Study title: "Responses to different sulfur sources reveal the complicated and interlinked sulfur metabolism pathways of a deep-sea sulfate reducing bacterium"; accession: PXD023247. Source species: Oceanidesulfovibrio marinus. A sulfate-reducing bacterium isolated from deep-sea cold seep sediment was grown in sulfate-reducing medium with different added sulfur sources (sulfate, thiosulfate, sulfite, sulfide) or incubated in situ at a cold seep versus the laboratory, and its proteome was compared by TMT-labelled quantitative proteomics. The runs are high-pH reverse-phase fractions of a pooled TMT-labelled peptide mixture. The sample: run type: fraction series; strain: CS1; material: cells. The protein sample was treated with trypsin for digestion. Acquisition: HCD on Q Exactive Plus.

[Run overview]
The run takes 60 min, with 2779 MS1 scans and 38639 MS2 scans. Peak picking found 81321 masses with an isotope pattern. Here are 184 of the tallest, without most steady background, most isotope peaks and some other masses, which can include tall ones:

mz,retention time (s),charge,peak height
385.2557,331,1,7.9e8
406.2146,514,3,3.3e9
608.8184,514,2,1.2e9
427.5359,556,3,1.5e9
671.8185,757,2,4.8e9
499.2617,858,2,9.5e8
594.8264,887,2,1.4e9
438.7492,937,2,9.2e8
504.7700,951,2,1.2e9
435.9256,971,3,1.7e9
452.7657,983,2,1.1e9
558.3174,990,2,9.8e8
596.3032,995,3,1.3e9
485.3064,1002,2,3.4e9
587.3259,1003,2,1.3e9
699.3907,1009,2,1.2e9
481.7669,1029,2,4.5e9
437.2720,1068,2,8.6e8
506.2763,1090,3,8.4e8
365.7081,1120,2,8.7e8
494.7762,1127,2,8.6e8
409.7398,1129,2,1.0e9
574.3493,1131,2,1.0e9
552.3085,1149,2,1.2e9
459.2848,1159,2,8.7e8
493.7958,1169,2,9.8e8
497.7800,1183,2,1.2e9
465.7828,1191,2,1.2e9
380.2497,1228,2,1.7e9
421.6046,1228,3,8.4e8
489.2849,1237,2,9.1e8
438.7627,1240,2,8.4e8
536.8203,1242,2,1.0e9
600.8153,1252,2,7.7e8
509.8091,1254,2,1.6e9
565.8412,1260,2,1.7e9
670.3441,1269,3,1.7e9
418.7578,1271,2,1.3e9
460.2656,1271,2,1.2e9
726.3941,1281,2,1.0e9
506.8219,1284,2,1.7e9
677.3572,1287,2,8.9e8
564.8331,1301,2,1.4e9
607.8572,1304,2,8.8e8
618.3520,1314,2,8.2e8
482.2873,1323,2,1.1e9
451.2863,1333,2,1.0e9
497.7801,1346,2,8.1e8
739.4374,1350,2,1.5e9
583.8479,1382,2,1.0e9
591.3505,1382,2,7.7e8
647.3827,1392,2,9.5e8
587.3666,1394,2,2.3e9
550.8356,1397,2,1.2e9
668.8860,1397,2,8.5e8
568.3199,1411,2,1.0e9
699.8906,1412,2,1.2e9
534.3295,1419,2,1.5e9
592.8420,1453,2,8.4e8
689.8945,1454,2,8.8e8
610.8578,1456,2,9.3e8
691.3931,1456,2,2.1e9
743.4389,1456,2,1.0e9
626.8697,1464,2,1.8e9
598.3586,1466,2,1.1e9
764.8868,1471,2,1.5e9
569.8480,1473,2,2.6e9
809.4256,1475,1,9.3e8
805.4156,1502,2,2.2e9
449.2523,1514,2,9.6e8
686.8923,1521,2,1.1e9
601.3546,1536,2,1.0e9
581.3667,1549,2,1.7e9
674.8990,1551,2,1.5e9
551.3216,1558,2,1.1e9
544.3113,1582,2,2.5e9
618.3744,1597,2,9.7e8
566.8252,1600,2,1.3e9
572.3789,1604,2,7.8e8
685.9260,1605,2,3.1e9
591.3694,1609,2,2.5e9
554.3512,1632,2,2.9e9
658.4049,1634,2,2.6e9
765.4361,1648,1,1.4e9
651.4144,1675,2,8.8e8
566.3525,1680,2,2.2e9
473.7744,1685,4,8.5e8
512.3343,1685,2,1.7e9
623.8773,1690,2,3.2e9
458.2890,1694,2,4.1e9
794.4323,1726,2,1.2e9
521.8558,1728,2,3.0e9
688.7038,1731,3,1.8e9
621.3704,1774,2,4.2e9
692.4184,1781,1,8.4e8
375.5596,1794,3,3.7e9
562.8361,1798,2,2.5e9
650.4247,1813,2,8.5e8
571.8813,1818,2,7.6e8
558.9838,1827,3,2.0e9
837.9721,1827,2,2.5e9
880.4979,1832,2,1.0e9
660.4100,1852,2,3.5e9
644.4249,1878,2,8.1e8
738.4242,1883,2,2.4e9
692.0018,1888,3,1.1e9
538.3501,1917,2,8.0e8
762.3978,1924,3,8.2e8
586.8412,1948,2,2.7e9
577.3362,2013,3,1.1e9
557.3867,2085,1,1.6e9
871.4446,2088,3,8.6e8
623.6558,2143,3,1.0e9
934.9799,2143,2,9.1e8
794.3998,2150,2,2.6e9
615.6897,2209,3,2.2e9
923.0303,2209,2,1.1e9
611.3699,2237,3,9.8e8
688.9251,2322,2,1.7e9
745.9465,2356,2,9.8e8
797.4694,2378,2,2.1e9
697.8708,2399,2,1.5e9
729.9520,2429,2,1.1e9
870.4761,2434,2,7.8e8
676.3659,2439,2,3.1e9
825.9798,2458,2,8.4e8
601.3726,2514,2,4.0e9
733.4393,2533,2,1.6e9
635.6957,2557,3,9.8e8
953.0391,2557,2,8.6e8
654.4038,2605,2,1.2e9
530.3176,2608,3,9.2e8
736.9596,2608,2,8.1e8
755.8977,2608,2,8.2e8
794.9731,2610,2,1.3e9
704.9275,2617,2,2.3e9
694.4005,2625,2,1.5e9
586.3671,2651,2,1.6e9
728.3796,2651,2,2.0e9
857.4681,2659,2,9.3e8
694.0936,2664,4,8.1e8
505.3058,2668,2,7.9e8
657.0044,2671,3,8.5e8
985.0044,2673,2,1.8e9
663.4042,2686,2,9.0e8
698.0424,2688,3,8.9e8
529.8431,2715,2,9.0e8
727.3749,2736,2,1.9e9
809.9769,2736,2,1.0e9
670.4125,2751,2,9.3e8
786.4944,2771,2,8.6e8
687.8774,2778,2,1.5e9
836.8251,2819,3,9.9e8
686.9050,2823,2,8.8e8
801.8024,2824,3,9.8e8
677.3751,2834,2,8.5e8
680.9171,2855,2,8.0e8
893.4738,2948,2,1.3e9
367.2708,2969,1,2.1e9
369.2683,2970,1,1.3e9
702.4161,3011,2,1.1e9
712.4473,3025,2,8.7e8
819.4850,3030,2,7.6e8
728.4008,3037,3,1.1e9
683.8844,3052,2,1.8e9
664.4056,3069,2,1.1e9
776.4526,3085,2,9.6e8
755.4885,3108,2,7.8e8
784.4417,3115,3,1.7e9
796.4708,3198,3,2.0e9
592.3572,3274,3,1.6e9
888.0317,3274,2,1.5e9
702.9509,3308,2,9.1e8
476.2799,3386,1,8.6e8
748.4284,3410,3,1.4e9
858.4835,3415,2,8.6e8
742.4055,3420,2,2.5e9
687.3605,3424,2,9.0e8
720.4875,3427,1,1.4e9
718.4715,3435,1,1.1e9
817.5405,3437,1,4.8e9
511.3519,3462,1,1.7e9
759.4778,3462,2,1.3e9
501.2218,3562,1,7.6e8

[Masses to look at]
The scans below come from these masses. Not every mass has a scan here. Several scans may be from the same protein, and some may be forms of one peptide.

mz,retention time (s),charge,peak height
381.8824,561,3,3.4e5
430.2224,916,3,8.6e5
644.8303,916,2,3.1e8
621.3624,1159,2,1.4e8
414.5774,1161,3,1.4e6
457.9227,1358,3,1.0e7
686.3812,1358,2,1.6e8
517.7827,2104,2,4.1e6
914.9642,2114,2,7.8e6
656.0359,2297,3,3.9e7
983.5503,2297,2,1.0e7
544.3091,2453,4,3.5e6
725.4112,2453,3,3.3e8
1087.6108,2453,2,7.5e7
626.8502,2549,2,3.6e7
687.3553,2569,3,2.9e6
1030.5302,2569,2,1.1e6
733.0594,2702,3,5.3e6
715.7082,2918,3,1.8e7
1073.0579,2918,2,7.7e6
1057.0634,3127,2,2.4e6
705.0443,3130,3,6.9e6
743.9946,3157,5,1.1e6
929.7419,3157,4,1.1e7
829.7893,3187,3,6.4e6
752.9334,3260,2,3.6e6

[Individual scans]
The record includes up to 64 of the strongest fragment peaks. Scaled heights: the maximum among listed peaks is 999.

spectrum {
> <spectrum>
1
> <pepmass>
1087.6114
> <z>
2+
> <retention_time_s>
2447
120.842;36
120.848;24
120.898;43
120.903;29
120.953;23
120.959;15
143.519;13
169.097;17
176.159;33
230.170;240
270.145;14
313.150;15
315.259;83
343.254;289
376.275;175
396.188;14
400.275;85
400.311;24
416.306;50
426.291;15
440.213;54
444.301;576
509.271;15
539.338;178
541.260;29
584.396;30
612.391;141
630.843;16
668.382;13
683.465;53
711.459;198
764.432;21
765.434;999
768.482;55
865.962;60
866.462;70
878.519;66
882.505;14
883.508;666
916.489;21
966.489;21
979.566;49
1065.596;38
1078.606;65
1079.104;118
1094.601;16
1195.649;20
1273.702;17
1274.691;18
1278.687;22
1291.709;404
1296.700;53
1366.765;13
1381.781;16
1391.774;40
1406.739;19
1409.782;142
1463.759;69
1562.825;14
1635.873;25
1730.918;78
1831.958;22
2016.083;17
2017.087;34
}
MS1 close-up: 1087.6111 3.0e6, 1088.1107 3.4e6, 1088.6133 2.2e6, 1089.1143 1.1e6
What each peak is: 376.275 y1, 539.338 y2, 668.382 y3, 765.434 y4, 878.519 y5, 979.566 y6, 1291.709 y9, 1406.739 y10, 1463.759 y11, 1562.825 y12, 1730.918 y14, 865.962 y14^2, 1831.958 y15, 916.489 y15^2, 343.254 b1, 444.301 b2, 612.391 b4, 711.459 b5, 768.482 b6, 883.508 b7, 1094.601 b9, 1195.649 b10, 1296.700 b11, 1409.782 b12, 1635.873 b14, 1273.702 y9-H2O, 1274.691 y9-NH3, 426.291 b2-H2O, 1278.687 b11-H2O, 1391.774 b12-H2O, 315.259 a1, 416.306 a2, 584.396 a4, 683.465 a5, 1381.781 a12, 1078.606 prec-H2O^2, 1079.104 prec-NH3^2, 169.097 int. PA, 270.145 int. TPA, 313.150 int. PNT, 440.213 int. PAVGD, 230.170 whole tag, 866.462 y14^2 M+1
Leading candidate: (tmt)-LTPAVGDPNTTIPEYK(tmt) (very strong)

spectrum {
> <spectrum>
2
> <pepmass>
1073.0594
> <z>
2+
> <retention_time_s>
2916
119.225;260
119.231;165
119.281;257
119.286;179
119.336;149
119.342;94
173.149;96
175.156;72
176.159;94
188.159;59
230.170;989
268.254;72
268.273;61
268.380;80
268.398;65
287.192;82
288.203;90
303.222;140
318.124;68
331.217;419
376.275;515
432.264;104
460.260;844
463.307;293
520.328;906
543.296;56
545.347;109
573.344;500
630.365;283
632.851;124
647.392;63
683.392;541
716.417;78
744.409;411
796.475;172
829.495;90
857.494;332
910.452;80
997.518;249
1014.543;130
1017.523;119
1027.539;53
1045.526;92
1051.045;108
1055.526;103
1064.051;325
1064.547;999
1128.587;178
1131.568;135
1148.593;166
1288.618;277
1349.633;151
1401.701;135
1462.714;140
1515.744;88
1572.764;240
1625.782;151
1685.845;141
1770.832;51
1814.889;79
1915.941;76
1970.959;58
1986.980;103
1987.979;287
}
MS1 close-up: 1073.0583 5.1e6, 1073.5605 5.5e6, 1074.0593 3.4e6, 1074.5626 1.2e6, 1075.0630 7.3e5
What each peak is: 376.275 y1, 463.307 y2, 520.328 y3, 683.392 y4, 796.475 y5, 1014.543 y6, 1128.587 y7, 1288.618 y8, 1401.701 y9, 1515.744 y10, 1572.764 y11, 1685.845 y12, 1814.889 y13, 331.217 b1, 460.260 b2, 573.344 b3, 630.365 b4, 744.409 b5, 857.494 b6, 1017.523 b7, 1131.568 b8, 1349.633 b9, 1462.714 b10, 1625.782 b11, 997.518 y6-NH3, 303.222 a1, 432.264 a2, 545.347 a3, 716.417 a5, 829.495 a6, 1064.051 prec-H2O^2, 1064.547 prec-NH3^2, 230.170 whole tag
Leading candidate: (tmt)-TELGNLC(cam)NW(diox)LYGSK(tmt) (strong)

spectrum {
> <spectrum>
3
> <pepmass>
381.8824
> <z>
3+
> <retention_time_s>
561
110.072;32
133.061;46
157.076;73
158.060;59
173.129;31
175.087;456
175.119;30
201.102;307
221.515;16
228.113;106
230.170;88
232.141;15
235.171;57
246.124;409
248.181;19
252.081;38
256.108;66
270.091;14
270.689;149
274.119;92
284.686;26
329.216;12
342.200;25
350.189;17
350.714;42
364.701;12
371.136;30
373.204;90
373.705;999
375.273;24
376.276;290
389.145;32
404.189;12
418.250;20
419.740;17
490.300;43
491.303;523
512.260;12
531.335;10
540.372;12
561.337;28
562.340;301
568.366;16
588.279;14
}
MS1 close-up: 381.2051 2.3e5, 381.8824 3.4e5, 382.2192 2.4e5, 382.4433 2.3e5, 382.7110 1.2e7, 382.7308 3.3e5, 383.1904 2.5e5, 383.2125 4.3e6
What each peak is: 175.119 y1, 512.260 y4, 418.250 b2, 531.335 b3, 110.072 H immonium, 230.170 whole tag
Leading candidate: (tmt)-TSLTEAHR (strong)

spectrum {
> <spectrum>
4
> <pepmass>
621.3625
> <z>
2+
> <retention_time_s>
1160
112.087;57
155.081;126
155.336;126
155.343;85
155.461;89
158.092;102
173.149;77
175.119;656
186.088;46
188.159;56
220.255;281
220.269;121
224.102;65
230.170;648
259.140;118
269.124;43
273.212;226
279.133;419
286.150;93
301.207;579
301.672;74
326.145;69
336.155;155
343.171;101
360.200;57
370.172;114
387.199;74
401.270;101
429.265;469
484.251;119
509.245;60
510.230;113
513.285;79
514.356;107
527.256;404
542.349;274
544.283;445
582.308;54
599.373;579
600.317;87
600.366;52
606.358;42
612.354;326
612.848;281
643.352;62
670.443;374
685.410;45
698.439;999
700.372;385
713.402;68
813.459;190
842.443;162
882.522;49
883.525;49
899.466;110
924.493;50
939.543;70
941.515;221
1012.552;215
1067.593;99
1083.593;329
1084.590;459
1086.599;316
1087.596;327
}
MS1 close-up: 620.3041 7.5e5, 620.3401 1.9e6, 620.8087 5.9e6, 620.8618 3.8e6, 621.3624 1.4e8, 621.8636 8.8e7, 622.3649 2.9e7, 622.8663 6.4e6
What each peak is: 175.119 y1, 360.200 y3, 544.283 y5, 643.352 y6, 700.372 y7, 813.459 y8, 941.515 y9, 301.207 b1, 429.265 b2, 542.349 b3, 599.373 b4, 698.439 b5, 882.522 b7, 939.543 b8, 1067.593 b9, 158.092 y1-NH3, 286.150 y2-NH3, 343.171 y3-NH3, 527.256 y5-NH3, 924.493 y9-NH3, 273.212 a1, 401.270 a2, 514.356 a3, 670.443 a5, 612.354 prec-H2O^2, 612.848 prec-NH3^2, 186.088 int. GQ, 370.172 int. PSGQ, 112.087 R-NH3 immonium, 230.170 whole tag, 883.525 b7 M+1
Leading candidate: (tmt)-AQLGVPSGQR (very strong)

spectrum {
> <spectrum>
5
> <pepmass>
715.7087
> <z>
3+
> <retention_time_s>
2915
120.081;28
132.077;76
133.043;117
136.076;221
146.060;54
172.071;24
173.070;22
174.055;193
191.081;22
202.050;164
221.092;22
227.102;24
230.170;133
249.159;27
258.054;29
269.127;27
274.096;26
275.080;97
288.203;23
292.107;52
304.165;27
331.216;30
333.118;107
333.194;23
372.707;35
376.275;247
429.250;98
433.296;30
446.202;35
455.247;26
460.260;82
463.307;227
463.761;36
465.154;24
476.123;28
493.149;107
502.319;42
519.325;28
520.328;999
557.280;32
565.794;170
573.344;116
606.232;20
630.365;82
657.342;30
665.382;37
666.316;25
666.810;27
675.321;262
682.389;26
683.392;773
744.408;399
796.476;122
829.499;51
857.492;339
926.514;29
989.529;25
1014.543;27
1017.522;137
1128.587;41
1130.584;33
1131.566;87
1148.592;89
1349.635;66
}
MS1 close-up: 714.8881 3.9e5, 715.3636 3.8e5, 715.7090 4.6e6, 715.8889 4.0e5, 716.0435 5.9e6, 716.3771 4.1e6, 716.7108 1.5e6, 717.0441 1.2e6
The same neutral mass as scan 2, at another charge and at about the same time. Shared peaks include scan 2's b9, y1, y2, y3, y4, y5, y6 and y7.
What each peak is: 376.275 y1, 463.307 y2, 520.328 y3, 683.392 y4, 796.476 y5, 1014.543 y6, 1128.587 y7, 331.216 b1, 460.260 b2, 573.344 b3, 630.365 b4, 744.408 b5, 857.492 b6, 1017.522 b7, 1131.566 b8, 1349.635 b9, 502.319 y3-H2O, 665.382 y4-H2O, 333.194 y4-H2O^2, 829.499 a6, 989.529 a7, 172.071 int. GN, 221.092 int. YG, 275.080 int. C(cam)N, 333.118 int. NW(diox), 446.202 int. NW(diox)L, 493.149 int. C(cam)NW(diox), 606.232 int. LC(cam)NW(diox), 133.043 C(cam) immonium, 136.076 Y immonium, 230.170 whole tag
Leading candidate: (tmt)-TELGNLC(cam)NW(diox)LYGSK(tmt) (strong)

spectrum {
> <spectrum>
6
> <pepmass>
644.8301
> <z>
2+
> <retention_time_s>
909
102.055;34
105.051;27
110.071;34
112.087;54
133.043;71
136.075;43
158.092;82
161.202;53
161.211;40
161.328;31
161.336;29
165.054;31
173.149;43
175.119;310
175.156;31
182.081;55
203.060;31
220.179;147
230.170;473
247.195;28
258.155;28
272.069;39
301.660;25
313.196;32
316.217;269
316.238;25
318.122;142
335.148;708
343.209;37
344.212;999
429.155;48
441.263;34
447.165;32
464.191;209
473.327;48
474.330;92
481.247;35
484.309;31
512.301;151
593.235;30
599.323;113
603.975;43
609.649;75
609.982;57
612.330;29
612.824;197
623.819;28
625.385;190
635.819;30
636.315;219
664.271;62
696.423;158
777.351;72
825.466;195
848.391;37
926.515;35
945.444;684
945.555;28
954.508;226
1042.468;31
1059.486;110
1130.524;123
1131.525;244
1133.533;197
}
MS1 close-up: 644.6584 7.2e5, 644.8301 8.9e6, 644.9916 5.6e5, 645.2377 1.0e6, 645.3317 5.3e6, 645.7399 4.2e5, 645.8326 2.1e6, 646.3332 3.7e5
What each peak is: 175.119 y1, 335.148 y2, 464.191 y3, 593.235 y4, 664.271 y5, 777.351 y6, 848.391 y7, 945.444 y8, 344.212 b1, 441.263 b2, 512.301 b3, 625.385 b4, 696.423 b5, 825.466 b6, 954.508 b7, 158.092 y1-NH3, 318.122 y2-NH3, 447.165 y3-NH3, 316.217 a1, 484.309 a3, 926.515 a7, 635.819 prec-H2O^2, 636.315 prec-NH3^2, 102.055 E immonium, 112.087 R-NH3 immonium, 133.043 C(cam) immonium, 230.170 whole tag
Leading candidate: (tmt)-NPALAEEC(cam)R (very strong)

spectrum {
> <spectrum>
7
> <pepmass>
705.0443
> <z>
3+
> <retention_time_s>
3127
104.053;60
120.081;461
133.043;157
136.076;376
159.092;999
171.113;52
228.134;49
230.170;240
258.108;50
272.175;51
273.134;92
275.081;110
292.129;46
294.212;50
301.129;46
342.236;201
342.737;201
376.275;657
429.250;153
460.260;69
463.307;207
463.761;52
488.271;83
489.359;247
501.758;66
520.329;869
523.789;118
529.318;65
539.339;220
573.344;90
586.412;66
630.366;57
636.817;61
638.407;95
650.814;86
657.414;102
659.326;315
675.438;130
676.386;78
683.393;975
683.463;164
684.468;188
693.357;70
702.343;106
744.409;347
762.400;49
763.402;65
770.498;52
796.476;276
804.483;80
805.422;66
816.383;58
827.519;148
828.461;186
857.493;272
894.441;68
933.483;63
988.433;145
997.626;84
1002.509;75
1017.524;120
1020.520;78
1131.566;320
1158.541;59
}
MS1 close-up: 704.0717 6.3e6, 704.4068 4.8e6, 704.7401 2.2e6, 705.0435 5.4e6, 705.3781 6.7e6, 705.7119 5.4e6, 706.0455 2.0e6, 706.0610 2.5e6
Against scan 2, the neutral mass is about 31.99 Da lighter. Recurring here: scan 2's b6, b7, b8, y1, y2, y3, y4 and y5.
What each peak is: 376.275 y1, 463.307 y2, 520.329 y3, 683.393 y4, 796.476 y5, 460.260 b2, 573.344 b3, 630.366 b4, 744.409 b5, 857.493 b6, 1017.524 b7, 1131.566 b8, 171.113 int. LG, 228.134 int. NL, 273.134 int. NW-CO, 275.081 int. C(cam)N, 301.129 int. NW, 133.043 C(cam) immonium, 136.076 Y immonium, 159.092 W immonium, 230.170 whole tag
Leading candidate: (tmt)-TELGNLC(cam)NWLYGSK(tmt) (very strong)
Probably mixed in: (tmt)-IEGFEQSYQEWLK(tmt) (3+), giving 489.359 y2, 529.318 b3, 675.438 y3, 676.386 b4, 804.483 y4, 933.483 b6, 1020.520 b7

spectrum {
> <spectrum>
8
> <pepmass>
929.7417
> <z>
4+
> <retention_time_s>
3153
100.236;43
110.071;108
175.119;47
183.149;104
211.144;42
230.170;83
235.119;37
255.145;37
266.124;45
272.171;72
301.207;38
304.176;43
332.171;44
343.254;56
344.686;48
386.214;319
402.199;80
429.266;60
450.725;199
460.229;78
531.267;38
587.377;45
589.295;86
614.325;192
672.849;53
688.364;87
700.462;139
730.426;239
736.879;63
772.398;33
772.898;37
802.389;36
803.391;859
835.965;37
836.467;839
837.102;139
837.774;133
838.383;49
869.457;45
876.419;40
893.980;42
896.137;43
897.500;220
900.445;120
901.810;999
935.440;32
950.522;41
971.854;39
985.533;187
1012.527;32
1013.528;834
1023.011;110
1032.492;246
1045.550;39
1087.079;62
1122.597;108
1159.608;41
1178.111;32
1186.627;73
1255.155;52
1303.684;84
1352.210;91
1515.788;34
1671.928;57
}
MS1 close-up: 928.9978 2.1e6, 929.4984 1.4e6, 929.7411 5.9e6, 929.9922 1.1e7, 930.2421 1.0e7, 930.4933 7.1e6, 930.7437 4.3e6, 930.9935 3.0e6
What each peak is: 175.119 y1, 272.171 y2, 386.214 y3, 614.325 y5, 876.419 y7, 730.426 y10^2, 1671.928 y12, 836.467 y12^2, 893.980 y13^2, 950.522 y14^2, 1087.079 y16^2, 1122.597 y17^2, 1186.627 y18^2, 1255.155 y19^2, 837.102 y19^3, 1303.684 y20^2, 869.457 y20^3, 1352.210 y21^2, 901.810 y21^3, 971.854 y23^3, 301.207 b1, 429.266 b2, 589.295 b3, 688.364 b4, 803.391 b5, 900.445 b6, 1013.528 b7, 672.849 b10^2, 736.879 b11^2, 772.398 b12^2, 1023.011 b16^2, 255.145 y2-NH3, 1178.111 y18-NH3^2, 985.533 a7, 183.149 int. PI-CO, 211.144 int. PI, 235.119 int. PH, 266.124 int. HQ, 332.171 int. PPH, 460.229 int. PPHQ, 531.267 int. PPHQA, 110.071 H immonium, 230.170 whole tag, 772.898 b12^2 M+1
Leading candidate: (tmt)-AQC(cam)VDPIPPHQAC(cam)LIDPDK(tmt)LIFDLDNPR (very strong)

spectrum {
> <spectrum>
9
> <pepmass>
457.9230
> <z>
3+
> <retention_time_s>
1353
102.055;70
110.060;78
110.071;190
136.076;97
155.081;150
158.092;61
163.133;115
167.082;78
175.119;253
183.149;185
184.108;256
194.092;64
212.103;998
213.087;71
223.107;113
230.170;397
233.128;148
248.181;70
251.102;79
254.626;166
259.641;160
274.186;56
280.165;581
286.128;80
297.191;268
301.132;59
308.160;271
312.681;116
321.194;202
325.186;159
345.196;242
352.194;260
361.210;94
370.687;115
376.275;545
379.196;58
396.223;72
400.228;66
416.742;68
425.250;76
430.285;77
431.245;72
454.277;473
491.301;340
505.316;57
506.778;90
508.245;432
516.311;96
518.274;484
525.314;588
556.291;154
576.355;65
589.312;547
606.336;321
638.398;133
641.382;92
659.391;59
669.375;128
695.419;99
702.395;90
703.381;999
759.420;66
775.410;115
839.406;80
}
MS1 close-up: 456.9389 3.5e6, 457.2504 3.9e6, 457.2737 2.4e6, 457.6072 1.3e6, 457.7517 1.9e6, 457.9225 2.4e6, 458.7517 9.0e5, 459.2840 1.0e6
What each peak is: 376.275 y1, 491.301 y2, 703.381 y4, 352.194 y4^2, 345.196 b1, 556.291 b3, 669.375 b4, 431.245 a2, 641.382 a4, 325.186 int. NPI, 230.170 whole tag
Leading candidate: (tmt)-DNPIPDDK(tmt) (very strong)

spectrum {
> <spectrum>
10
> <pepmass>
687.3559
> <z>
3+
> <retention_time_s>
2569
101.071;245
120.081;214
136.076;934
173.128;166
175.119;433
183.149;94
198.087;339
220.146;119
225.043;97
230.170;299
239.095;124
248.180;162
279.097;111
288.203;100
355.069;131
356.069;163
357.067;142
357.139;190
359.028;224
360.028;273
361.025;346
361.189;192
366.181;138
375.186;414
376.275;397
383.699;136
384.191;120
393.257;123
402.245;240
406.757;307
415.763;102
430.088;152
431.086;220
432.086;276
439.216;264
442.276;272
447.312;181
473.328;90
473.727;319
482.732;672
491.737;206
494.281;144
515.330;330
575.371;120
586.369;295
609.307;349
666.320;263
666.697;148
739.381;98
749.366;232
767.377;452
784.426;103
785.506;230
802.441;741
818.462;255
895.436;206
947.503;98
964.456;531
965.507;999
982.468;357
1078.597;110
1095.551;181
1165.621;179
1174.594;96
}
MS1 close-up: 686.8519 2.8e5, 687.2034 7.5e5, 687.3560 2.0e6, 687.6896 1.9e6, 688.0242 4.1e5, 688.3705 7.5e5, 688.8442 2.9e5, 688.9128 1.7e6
What each peak is: 175.119 y1, 288.203 y2, 402.245 y3, 515.330 y4, 586.369 y5, 802.441 y7, 965.507 y8, 1078.597 y9, 1165.621 y10, 494.281 b2, 609.307 b3, 767.377 b5, 895.436 b6, 982.468 b7, 1095.551 b8, 784.426 y7-H2O, 749.366 b5-H2O, 964.456 b7-H2O, 739.381 a5, 279.097 int. YD, 101.071 Q immonium, 136.076 Y immonium, 230.170 whole tag
Leading candidate: (tmt)-TYDGTQSLYDTALNLR (very strong)

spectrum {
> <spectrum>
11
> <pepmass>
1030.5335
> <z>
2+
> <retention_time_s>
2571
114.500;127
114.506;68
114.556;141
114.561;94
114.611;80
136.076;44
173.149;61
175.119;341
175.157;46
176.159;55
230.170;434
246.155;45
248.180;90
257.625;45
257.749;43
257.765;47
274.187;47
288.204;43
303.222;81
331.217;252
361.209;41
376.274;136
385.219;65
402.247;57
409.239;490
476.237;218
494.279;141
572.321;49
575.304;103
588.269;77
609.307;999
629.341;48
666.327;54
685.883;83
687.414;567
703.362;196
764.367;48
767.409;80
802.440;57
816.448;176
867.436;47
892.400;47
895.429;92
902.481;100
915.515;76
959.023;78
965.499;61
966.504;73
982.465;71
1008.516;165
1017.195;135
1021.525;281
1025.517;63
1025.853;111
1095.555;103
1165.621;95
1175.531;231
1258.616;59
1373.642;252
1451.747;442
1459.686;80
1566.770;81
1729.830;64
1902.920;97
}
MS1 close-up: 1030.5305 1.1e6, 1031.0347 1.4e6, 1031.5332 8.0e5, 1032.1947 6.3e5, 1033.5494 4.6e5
Same neutral mass as scan 10, in a different charge state and at about the same time. Recurring here: that scan's b7, b8, y1, y2, y3, y7, y8 and y10.
What each peak is: 175.119 y1, 288.204 y2, 402.247 y3, 687.414 y6, 802.440 y7, 965.499 y8, 1165.621 y10, 1451.747 y13, 1566.770 y14, 1729.830 y15, 331.217 b1, 494.279 b2, 609.307 b3, 666.327 b4, 895.429 b6, 982.465 b7, 1095.555 b8, 1258.616 b9, 1373.642 b10, 385.219 y3-NH3, 303.222 a1, 867.436 a6, 1021.525 prec-H2O^2, 136.076 Y immonium, 230.170 whole tag, 966.504 y8 M+1
Leading candidate: (tmt)-TYDGTQSLYDTALNLR (very strong)

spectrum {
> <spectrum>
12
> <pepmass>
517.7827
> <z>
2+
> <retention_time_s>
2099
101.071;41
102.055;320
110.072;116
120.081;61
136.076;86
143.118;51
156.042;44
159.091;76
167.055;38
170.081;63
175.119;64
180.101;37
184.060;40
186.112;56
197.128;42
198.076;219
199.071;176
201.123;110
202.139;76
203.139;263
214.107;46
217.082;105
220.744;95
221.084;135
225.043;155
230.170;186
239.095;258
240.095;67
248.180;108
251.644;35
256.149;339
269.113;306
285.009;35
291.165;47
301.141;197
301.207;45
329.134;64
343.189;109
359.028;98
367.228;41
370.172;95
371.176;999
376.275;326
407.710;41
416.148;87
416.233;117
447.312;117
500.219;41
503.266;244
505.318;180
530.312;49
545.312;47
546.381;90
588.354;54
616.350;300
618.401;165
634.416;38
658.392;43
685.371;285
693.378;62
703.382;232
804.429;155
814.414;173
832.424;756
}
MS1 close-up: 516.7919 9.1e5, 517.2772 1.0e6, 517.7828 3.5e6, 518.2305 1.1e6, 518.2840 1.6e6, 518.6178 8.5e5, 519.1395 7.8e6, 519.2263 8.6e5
What each peak is: 203.139 y2, 301.207 b1, 416.233 b2, 503.266 b3, 616.350 b4, 703.382 b5, 832.424 b6, 685.371 b5-H2O, 814.414 b6-H2O, 588.354 a4, 804.429 a6, 102.055 E immonium, 230.170 whole tag
Leading candidate: (tmt)-ADSLSELA (moderate)

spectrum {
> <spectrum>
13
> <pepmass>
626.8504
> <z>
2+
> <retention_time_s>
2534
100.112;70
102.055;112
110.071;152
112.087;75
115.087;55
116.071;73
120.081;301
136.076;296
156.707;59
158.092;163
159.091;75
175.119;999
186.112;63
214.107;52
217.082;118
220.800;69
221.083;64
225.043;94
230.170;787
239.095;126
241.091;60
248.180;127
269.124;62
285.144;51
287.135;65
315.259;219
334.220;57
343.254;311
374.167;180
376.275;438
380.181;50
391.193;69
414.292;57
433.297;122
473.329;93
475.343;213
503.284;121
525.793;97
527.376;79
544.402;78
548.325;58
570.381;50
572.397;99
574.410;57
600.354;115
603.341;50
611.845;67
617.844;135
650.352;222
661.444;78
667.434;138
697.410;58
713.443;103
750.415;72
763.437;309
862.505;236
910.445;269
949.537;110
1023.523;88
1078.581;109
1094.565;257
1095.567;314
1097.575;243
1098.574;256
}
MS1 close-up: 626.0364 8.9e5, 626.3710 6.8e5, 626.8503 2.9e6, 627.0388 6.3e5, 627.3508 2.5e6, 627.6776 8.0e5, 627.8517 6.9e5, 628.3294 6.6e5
What each peak is: 175.119 y1, 391.193 y3, 603.341 y5, 750.415 y6, 910.445 y7, 343.254 b1, 503.284 b2, 650.352 b3, 763.437 b4, 862.505 b5, 949.537 b6, 1078.581 b7, 158.092 y1-NH3, 287.135 y2-NH3, 374.167 y3-NH3, 315.259 a1, 617.844 prec-H2O^2, 217.082 int. SE, 102.055 E immonium, 112.087 R-NH3 immonium, 120.081 F immonium, 230.170 whole tag
Leading candidate: (tmt)-IC(cam)FLVSER (very strong)

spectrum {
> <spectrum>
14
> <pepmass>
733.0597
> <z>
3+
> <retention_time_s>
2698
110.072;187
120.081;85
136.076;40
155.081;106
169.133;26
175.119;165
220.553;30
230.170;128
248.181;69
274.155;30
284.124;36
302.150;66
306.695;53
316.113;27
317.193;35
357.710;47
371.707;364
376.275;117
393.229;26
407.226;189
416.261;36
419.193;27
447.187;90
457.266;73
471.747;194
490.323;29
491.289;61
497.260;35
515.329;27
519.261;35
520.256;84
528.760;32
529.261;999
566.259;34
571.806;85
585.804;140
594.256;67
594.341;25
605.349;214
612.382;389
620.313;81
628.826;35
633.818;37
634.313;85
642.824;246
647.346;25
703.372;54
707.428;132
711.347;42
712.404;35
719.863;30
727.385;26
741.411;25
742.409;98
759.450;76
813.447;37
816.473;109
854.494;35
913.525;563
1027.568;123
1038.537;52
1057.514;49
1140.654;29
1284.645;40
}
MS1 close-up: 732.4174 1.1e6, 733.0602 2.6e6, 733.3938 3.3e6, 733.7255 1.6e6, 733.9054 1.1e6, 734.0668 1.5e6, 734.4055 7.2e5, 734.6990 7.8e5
What each peak is: 175.119 y1, 317.193 y3, 416.261 y4, 515.329 y5, 612.382 y6, 306.695 y6^2, 759.450 y7, 816.473 y8, 913.525 y9, 457.266 y9^2, 1027.568 y10, 1140.654 y11, 490.323 b2, 605.349 b3, 742.409 b4, 371.707 b4^2, 813.447 b5, 407.226 b5^2, 471.747 b6^2, 1057.514 b7, 529.261 b7^2, 585.804 b8^2, 1284.645 b9, 642.824 b9^2, 719.863 b11^2, 520.256 b7-H2O^2, 633.818 b9-H2O^2, 634.313 b9-NH3^2, 711.347 b11-NH3^2, 727.385 prec-NH3^3, 155.081 int. PG, 302.150 int. PGF, 316.113 int. AED, 110.072 H immonium, 120.081 F immonium, 230.170 whole tag
Leading candidate: (tmt)-FIDHAEDLNPGFPVVAAR (very strong)

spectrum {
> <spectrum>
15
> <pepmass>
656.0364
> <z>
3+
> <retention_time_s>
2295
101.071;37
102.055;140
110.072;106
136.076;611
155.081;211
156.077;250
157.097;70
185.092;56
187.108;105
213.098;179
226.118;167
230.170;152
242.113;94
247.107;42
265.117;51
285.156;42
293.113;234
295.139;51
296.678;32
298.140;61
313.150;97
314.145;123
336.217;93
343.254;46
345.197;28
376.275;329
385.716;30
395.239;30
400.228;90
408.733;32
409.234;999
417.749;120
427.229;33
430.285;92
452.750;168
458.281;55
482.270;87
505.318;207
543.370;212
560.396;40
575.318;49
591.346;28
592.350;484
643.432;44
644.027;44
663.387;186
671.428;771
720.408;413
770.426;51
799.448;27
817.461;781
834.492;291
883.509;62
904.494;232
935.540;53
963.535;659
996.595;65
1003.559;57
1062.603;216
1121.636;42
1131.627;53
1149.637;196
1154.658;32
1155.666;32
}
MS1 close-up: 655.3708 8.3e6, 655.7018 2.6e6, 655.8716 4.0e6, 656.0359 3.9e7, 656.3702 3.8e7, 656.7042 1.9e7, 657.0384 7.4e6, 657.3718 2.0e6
What each peak is: 376.275 y1, 505.318 y2, 592.350 y3, 296.678 y3^2, 663.387 y4, 720.408 y5, 817.461 y6, 409.234 y6^2, 904.494 y7, 452.750 y7^2, 1003.559 y8, 343.254 b1, 430.285 b2, 543.370 b3, 671.428 b4, 834.492 b5, 963.535 b6, 1062.603 b7, 1149.637 b8, 575.318 y3-NH3, 799.448 y6-H2O, 400.228 y6-H2O^2, 1131.627 b8-H2O, 643.432 a4, 935.540 a6, 1121.636 a8, 155.081 int. PG, 157.097 int. SP-CO, 185.092 int. SP, 187.108 int. VS, 226.118 int. PGA, 242.113 int. SPG, 265.117 int. YE-CO, 293.113 int. YE, 313.150 int. SPGA, 101.071 Q immonium, 102.055 E immonium, 136.076 Y immonium, 230.170 whole tag
Leading candidate: (tmt)-LSLQYEVSPGASEK(tmt) (very strong)

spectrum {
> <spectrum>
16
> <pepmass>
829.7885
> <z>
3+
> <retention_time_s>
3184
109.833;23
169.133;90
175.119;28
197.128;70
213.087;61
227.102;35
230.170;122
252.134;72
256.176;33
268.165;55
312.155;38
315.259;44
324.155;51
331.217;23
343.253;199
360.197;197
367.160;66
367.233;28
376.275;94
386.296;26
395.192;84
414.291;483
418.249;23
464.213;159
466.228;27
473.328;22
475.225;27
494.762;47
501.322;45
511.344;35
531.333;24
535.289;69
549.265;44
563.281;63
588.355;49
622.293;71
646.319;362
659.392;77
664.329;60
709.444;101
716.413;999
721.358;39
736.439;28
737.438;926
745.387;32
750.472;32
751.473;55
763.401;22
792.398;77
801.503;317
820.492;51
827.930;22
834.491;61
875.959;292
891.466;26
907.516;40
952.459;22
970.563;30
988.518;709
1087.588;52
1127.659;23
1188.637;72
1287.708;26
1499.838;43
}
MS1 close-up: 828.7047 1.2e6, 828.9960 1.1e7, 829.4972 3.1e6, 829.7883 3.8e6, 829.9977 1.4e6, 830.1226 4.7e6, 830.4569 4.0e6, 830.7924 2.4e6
What each peak is: 175.119 y1, 360.197 y3, 475.225 y4, 622.293 y5, 721.358 y6, 792.398 y7, 891.466 y8, 988.518 y9, 494.762 y9^2, 1087.588 y10, 1188.637 y11, 1287.708 y12, 875.959 y17^2, 343.253 b1, 414.291 b2, 511.344 b3, 737.438 b5, 834.491 b6, 1499.838 b13, 535.289 y10-H2O^2, 970.563 b8-H2O, 315.259 a1, 386.296 a2, 709.444 a5, 169.133 int. VP-CO, 197.128 int. VP, 213.087 int. PD, 227.102 int. PE, 252.134 int. PPG, 268.165 int. PVA, 312.155 int. PDV, 324.155 int. PPE, 367.160 int. PGPD, 367.233 int. VPVA, 395.192 int. APPE, 464.213 int. PPGPD, 466.228 int. PGPDV, 563.281 int. PPGPDV, 230.170 whole tag
Leading candidate: (tmt)-LAPPEPPGPDVTVPVAVFDQGR (very strong)

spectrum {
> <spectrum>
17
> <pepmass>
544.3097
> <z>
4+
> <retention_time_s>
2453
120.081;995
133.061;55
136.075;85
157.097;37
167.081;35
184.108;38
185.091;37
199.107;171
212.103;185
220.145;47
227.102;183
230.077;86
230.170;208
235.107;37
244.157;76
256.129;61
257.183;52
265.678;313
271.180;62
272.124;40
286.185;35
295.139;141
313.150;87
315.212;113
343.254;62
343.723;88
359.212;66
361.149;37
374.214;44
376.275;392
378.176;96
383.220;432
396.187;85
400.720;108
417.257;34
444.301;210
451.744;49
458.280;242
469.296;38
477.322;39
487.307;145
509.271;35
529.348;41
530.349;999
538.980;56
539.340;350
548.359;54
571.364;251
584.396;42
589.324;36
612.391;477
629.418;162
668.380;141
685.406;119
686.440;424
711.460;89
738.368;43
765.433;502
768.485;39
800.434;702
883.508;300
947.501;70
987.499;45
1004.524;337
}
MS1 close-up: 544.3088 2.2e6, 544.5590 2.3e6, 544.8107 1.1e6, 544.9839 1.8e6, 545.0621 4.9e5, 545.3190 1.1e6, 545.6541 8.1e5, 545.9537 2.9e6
Same neutral mass as scan 1, at another charge and at about the same time. Recurring here: that scan's b4, b5, b6, b7, y1, y2, y3 and y4.
What each peak is: 376.275 y1, 539.340 y2, 668.380 y3, 765.433 y4, 383.220 y4^2, 343.254 b1, 444.301 b2, 612.391 b4, 711.460 b5, 768.485 b6, 883.508 b7, 374.214 y4-H2O^2, 589.324 y8-NH3^2, 584.396 a4, 272.124 int. VGD, 295.139 int. PNT-H2O, 313.150 int. PNT, 136.075 Y immonium, 230.170 whole tag
Leading candidate: (tmt)-LTPAVGDPNTTIPEYK(tmt) (very strong)

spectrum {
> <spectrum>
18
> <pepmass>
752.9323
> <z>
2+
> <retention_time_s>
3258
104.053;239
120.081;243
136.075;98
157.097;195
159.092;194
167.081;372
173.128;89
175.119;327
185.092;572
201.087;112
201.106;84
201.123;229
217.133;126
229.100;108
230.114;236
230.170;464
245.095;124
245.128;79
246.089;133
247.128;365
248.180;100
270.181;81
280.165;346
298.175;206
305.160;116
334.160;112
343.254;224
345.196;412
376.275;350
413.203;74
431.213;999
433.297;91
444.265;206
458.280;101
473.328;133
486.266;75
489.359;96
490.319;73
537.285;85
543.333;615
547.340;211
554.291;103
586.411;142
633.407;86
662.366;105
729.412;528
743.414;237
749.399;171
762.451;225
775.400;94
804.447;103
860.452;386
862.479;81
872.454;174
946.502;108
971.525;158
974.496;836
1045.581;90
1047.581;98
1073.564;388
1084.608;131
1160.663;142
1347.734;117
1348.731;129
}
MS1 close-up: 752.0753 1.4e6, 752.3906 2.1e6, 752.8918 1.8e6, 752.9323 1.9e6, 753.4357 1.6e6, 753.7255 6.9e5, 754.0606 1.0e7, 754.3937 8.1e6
What each peak is: 175.119 y1, 633.407 y5, 762.451 y6, 1047.581 y9, 1160.663 y10, 345.196 b1, 458.280 b2, 743.414 b5, 872.454 b6, 971.525 b7, 1084.608 b8, 305.160 y2-NH3, 860.452 y7-NH3, 120.081 F immonium, 230.170 whole tag
Leading candidate: (tmt)-DLGLDEVLVFR (very strong)
Probably mixed in: (tmt)-MITAGTVPFPM(ox)LSDGGGK(tmt) (3+), giving 376.275 y1, 433.297 y2, 490.319 y3, 547.340 y4, 662.366 y5, 749.399 y6, 804.447 b6, 862.479 y7

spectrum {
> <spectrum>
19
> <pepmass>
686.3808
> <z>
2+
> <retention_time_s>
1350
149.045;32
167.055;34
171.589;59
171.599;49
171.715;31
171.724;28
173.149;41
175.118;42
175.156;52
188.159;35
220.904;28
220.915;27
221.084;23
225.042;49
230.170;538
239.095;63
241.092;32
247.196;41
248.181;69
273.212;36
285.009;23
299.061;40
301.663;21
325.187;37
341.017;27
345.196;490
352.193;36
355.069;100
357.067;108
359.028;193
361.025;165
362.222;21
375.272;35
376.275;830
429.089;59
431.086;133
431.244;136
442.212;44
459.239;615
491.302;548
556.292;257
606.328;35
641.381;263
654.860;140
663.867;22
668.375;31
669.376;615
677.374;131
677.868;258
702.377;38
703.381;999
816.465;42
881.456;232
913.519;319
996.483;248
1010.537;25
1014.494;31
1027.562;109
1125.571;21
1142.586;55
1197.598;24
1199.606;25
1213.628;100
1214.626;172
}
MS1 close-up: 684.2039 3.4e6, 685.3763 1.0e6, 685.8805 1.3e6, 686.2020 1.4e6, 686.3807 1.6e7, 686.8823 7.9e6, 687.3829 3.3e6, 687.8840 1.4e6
Same neutral mass as scan 9, at another charge and at about the same time. Recurring here: scan 9's b1, b3, b4, y1, y2, y4 and y4^2.
What each peak is: 376.275 y1, 491.302 y2, 606.328 y3, 703.381 y4, 352.193 y4^2, 816.465 y5, 913.519 y6, 1027.562 y7, 345.196 b1, 459.239 b2, 556.292 b3, 669.376 b4, 881.456 b6, 996.483 b7, 1010.537 y7-NH3, 442.212 b2-NH3, 431.244 a2, 641.381 a4, 677.374 prec-H2O^2, 677.868 prec-NH3^2, 325.187 int. NPI, 230.170 whole tag
Leading candidate: (tmt)-DNPIPDDK(tmt) (very strong)

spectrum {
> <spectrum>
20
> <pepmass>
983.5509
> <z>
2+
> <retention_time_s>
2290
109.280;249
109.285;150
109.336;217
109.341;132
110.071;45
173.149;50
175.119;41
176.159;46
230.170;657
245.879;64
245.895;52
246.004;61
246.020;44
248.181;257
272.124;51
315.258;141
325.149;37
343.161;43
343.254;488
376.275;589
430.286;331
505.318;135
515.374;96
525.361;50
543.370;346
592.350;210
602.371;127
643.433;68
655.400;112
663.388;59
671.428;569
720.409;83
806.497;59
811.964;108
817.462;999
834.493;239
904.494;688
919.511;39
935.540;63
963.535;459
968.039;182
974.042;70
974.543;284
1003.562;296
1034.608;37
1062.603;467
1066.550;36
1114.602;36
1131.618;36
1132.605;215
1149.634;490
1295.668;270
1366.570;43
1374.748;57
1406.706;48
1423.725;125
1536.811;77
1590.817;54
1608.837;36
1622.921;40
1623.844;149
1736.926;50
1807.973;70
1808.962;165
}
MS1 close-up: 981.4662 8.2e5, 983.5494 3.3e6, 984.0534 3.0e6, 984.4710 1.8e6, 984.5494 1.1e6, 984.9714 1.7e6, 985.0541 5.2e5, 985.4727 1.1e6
The same neutral mass as scan 15, in a different charge state and at about the same time. Recurring here: that scan's y1, y2, y3, y4, y5, y6, y7 and y8.
What each peak is: 376.275 y1, 505.318 y2, 592.350 y3, 663.388 y4, 720.409 y5, 817.462 y6, 904.494 y7, 1003.562 y8, 1132.605 y9, 1295.668 y10, 1423.725 y11, 1536.811 y12, 1623.844 y13, 343.254 b1, 430.286 b2, 543.370 b3, 671.428 b4, 834.493 b5, 963.535 b6, 1062.603 b7, 1149.634 b8, 1374.748 b11, 1590.817 b13, 1114.602 y9-H2O, 1406.706 y11-NH3, 525.361 b3-H2O, 1131.618 b8-H2O, 315.258 a1, 515.374 a3, 643.433 a4, 806.497 a5, 935.540 a6, 1034.608 a7, 974.543 prec-H2O^2, 230.170 whole tag
Leading candidate: (tmt)-LSLQYEVSPGASEK(tmt) (very strong)

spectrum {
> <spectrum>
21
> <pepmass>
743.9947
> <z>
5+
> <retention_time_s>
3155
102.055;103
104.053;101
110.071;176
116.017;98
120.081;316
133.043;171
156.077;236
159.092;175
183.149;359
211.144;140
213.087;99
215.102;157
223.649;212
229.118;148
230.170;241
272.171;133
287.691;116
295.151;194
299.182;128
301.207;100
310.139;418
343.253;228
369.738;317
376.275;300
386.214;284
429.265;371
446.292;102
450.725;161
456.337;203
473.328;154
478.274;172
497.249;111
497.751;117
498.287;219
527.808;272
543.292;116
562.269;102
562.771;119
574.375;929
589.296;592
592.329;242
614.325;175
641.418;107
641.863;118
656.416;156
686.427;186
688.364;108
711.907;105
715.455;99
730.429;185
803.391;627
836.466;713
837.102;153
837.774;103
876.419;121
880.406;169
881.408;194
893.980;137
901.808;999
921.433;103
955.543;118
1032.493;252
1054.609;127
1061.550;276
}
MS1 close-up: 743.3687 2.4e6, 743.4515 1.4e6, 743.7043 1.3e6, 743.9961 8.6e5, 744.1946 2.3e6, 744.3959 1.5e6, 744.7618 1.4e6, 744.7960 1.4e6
Same neutral mass as scan 8, in a different charge state and at about the same time. The peaks in common include scan 8's y3, y5, y7, y10^2, y12^2, y13^2, y19^3 and y21^3.
What each peak is: 272.171 y2, 386.214 y3, 614.325 y5, 876.419 y7, 730.429 y10^2, 836.466 y12^2, 893.980 y13^2, 837.102 y19^3, 901.808 y21^3, 301.207 b1, 429.265 b2, 589.296 b3, 688.364 b4, 803.391 b5, 110.071 H immonium, 120.081 F immonium, 133.043 C(cam) immonium, 230.170 whole tag
Leading candidate: (tmt)-AQC(cam)VDPIPPHQAC(cam)LIDPDK(tmt)LIFDLDNPR (very strong)

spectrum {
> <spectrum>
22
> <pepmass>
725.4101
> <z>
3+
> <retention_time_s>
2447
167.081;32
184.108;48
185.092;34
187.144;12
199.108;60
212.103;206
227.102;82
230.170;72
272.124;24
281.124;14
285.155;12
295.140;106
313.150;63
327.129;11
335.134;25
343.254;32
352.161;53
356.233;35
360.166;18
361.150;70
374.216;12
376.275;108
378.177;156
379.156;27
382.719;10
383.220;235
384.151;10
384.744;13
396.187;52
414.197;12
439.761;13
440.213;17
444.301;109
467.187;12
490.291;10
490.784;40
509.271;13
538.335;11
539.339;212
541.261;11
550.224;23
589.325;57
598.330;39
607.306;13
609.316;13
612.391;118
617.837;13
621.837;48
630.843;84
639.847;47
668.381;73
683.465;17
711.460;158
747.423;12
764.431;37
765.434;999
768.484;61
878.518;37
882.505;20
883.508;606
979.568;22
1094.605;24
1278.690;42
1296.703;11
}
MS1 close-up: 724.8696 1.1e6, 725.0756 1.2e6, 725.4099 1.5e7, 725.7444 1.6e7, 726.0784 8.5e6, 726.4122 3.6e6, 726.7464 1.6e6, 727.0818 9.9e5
Same neutral mass as scan 1, in a different charge state and at about the same time. Recurring here: that scan's b9, b11, y1, y2, y3, y4, y5 and y6.
What each peak is: 376.275 y1, 539.339 y2, 668.381 y3, 765.434 y4, 383.220 y4^2, 878.518 y5, 439.761 y5^2, 979.568 y6, 490.291 y6^2, 343.254 b1, 444.301 b2, 612.391 b4, 711.460 b5, 768.484 b6, 883.508 b7, 1094.605 b9, 1296.703 b11, 747.423 y4-H2O, 374.216 y4-H2O^2, 1278.690 b11-H2O, 683.465 a5, 184.108 int. PN-CO, 199.108 int. TP, 212.103 int. PN, 227.102 int. PE, 272.124 int. VGD, 295.140 int. PNT-H2O, 313.150 int. PNT, 327.129 int. DPN, 384.151 int. GDPN, 414.197 int. PNTT, 440.213 int. PAVGD, 230.170 whole tag
Leading candidate: (tmt)-LTPAVGDPNTTIPEYK(tmt) (very strong)

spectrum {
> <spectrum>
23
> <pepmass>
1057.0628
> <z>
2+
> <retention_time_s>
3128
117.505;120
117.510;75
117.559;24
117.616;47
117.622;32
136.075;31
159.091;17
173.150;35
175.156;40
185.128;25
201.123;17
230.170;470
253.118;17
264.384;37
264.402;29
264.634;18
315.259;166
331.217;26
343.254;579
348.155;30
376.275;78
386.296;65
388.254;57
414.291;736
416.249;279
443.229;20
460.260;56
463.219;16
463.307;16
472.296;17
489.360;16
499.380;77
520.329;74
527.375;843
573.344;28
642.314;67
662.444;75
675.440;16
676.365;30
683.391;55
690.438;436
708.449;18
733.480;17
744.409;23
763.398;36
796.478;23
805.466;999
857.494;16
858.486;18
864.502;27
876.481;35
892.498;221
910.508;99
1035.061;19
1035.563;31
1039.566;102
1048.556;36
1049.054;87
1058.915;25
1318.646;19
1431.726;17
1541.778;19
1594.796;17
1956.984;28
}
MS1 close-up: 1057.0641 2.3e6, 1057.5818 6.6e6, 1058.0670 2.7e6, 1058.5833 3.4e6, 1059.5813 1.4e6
Same neutral mass as scan 7, at another charge and at about the same time. Shared peaks include scan 7's b3, b5, b6, y1, y2, y3, y4 and y5.
What each peak is: 376.275 y1, 463.307 y2, 520.329 y3, 683.391 y4, 796.478 y5, 331.217 b1, 460.260 b2, 573.344 b3, 744.409 b5, 857.494 b6, 1048.556 prec-NH3^2, 136.075 Y immonium, 159.091 W immonium, 230.170 whole tag, 1049.054 prec-NH3^2 M+1
Leading candidate: (tmt)-TELGNLC(cam)NWLYGSK(tmt) (strong)

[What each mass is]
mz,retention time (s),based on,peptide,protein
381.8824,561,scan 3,(tmt)-TSLTEAHR,Type II secretion system protein GspE N-terminal domain-containing protein (A0ABX6NER7)
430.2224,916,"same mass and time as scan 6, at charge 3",(tmt)-NPALAEEC(cam)R,ParB/Sulfiredoxin domain-containing protein (A0ABX6NI30)
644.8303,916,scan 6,(tmt)-NPALAEEC(cam)R,ParB/Sulfiredoxin domain-containing protein (A0ABX6NI30)
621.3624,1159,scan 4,(tmt)-AQLGVPSGQR,Cytidine deaminase (A0A6P1ZHK3)
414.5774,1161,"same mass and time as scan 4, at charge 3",(tmt)-AQLGVPSGQR,Cytidine deaminase (A0A6P1ZHK3)
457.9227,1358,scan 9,(tmt)-DNPIPDDK(tmt),ParB/Sulfiredoxin domain-containing protein (A0ABX6NI30)
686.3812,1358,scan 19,(tmt)-DNPIPDDK(tmt),ParB/Sulfiredoxin domain-containing protein (A0ABX6NI30)
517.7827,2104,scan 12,(tmt)-ADSLSELA (uncertain),"fdnG, if the peptide is right"
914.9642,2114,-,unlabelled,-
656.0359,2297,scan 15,(tmt)-LSLQYEVSPGASEK(tmt),ParB/Sulfiredoxin domain-containing protein (A0ABX6NI30)
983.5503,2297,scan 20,(tmt)-LSLQYEVSPGASEK(tmt),ParB/Sulfiredoxin domain-containing protein (A0ABX6NI30)
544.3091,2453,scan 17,(tmt)-LTPAVGDPNTTIPEYK(tmt),fdnG
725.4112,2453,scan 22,(tmt)-LTPAVGDPNTTIPEYK(tmt),fdnG
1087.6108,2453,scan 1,(tmt)-LTPAVGDPNTTIPEYK(tmt),fdnG
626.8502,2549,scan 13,(tmt)-IC(cam)FLVSER,Cytidine deaminase (A0A6P1ZHK3)
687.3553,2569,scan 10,(tmt)-TYDGTQSLYDTALNLR,ParB/Sulfiredoxin domain-containing protein (A0ABX6NI30)
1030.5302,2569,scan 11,(tmt)-TYDGTQSLYDTALNLR,ParB/Sulfiredoxin domain-containing protein (A0ABX6NI30)
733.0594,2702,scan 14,(tmt)-FIDHAEDLNPGFPVVAAR,Type II secretion system protein GspE N-terminal domain-containing protein (A0ABX6NER7)
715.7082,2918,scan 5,(tmt)-TELGNLC(cam)NW(diox)LYGSK(tmt),ParB/Sulfiredoxin domain-containing protein (A0ABX6NI30)
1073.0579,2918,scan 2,(tmt)-TELGNLC(cam)NW(diox)LYGSK(tmt),ParB/Sulfiredoxin domain-containing protein (A0ABX6NI30)
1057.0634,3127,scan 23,(tmt)-TELGNLC(cam)NWLYGSK(tmt),ParB/Sulfiredoxin domain-containing protein (A0ABX6NI30)
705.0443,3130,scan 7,(tmt)-TELGNLC(cam)NWLYGSK(tmt),ParB/Sulfiredoxin domain-containing protein (A0ABX6NI30)
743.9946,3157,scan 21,(tmt)-AQC(cam)VDPIPPHQAC(cam)LIDPDK(tmt)LIFDLDNPR,ParB/Sulfiredoxin domain-containing protein (A0ABX6NI30)
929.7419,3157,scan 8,(tmt)-AQC(cam)VDPIPPHQAC(cam)LIDPDK(tmt)LIFDLDNPR,ParB/Sulfiredoxin domain-containing protein (A0ABX6NI30)
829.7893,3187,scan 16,(tmt)-LAPPEPPGPDVTVPVAVFDQGR,Type II secretion system protein GspE N-terminal domain-containing protein (A0ABX6NER7)
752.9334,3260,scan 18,(tmt)-DLGLDEVLVFR,ParB/Sulfiredoxin domain-containing protein (A0ABX6NI30)

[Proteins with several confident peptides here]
- Scans 2, 5, 6, 7, 8, 9, 10, 11, 15, 18, 19, 20, 21 and 23: 7 peptides of ParB/Sulfiredoxin domain-containing protein (E8L03_15305, A0ABX6NI30). These scans cover residues 3-44, 100-108, 119-129, 246-253, 255-268 and 339-354 of its 375 residues.
- Scans 3, 14 and 16: 3 peptides of Type II secretion system protein GspE N-terminal domain-containing protein (E8L03_06720, A0ABX6NER7). These scans cover residues 120-137, 226-247 and 362-369 of its 530 residues.
- Scans 4 and 13: 2 peptides of Cytidine deaminase (DQK91_14840, A0A6P1ZHK3). These scans cover residues 13-20 and 61-70 of its 160 residues.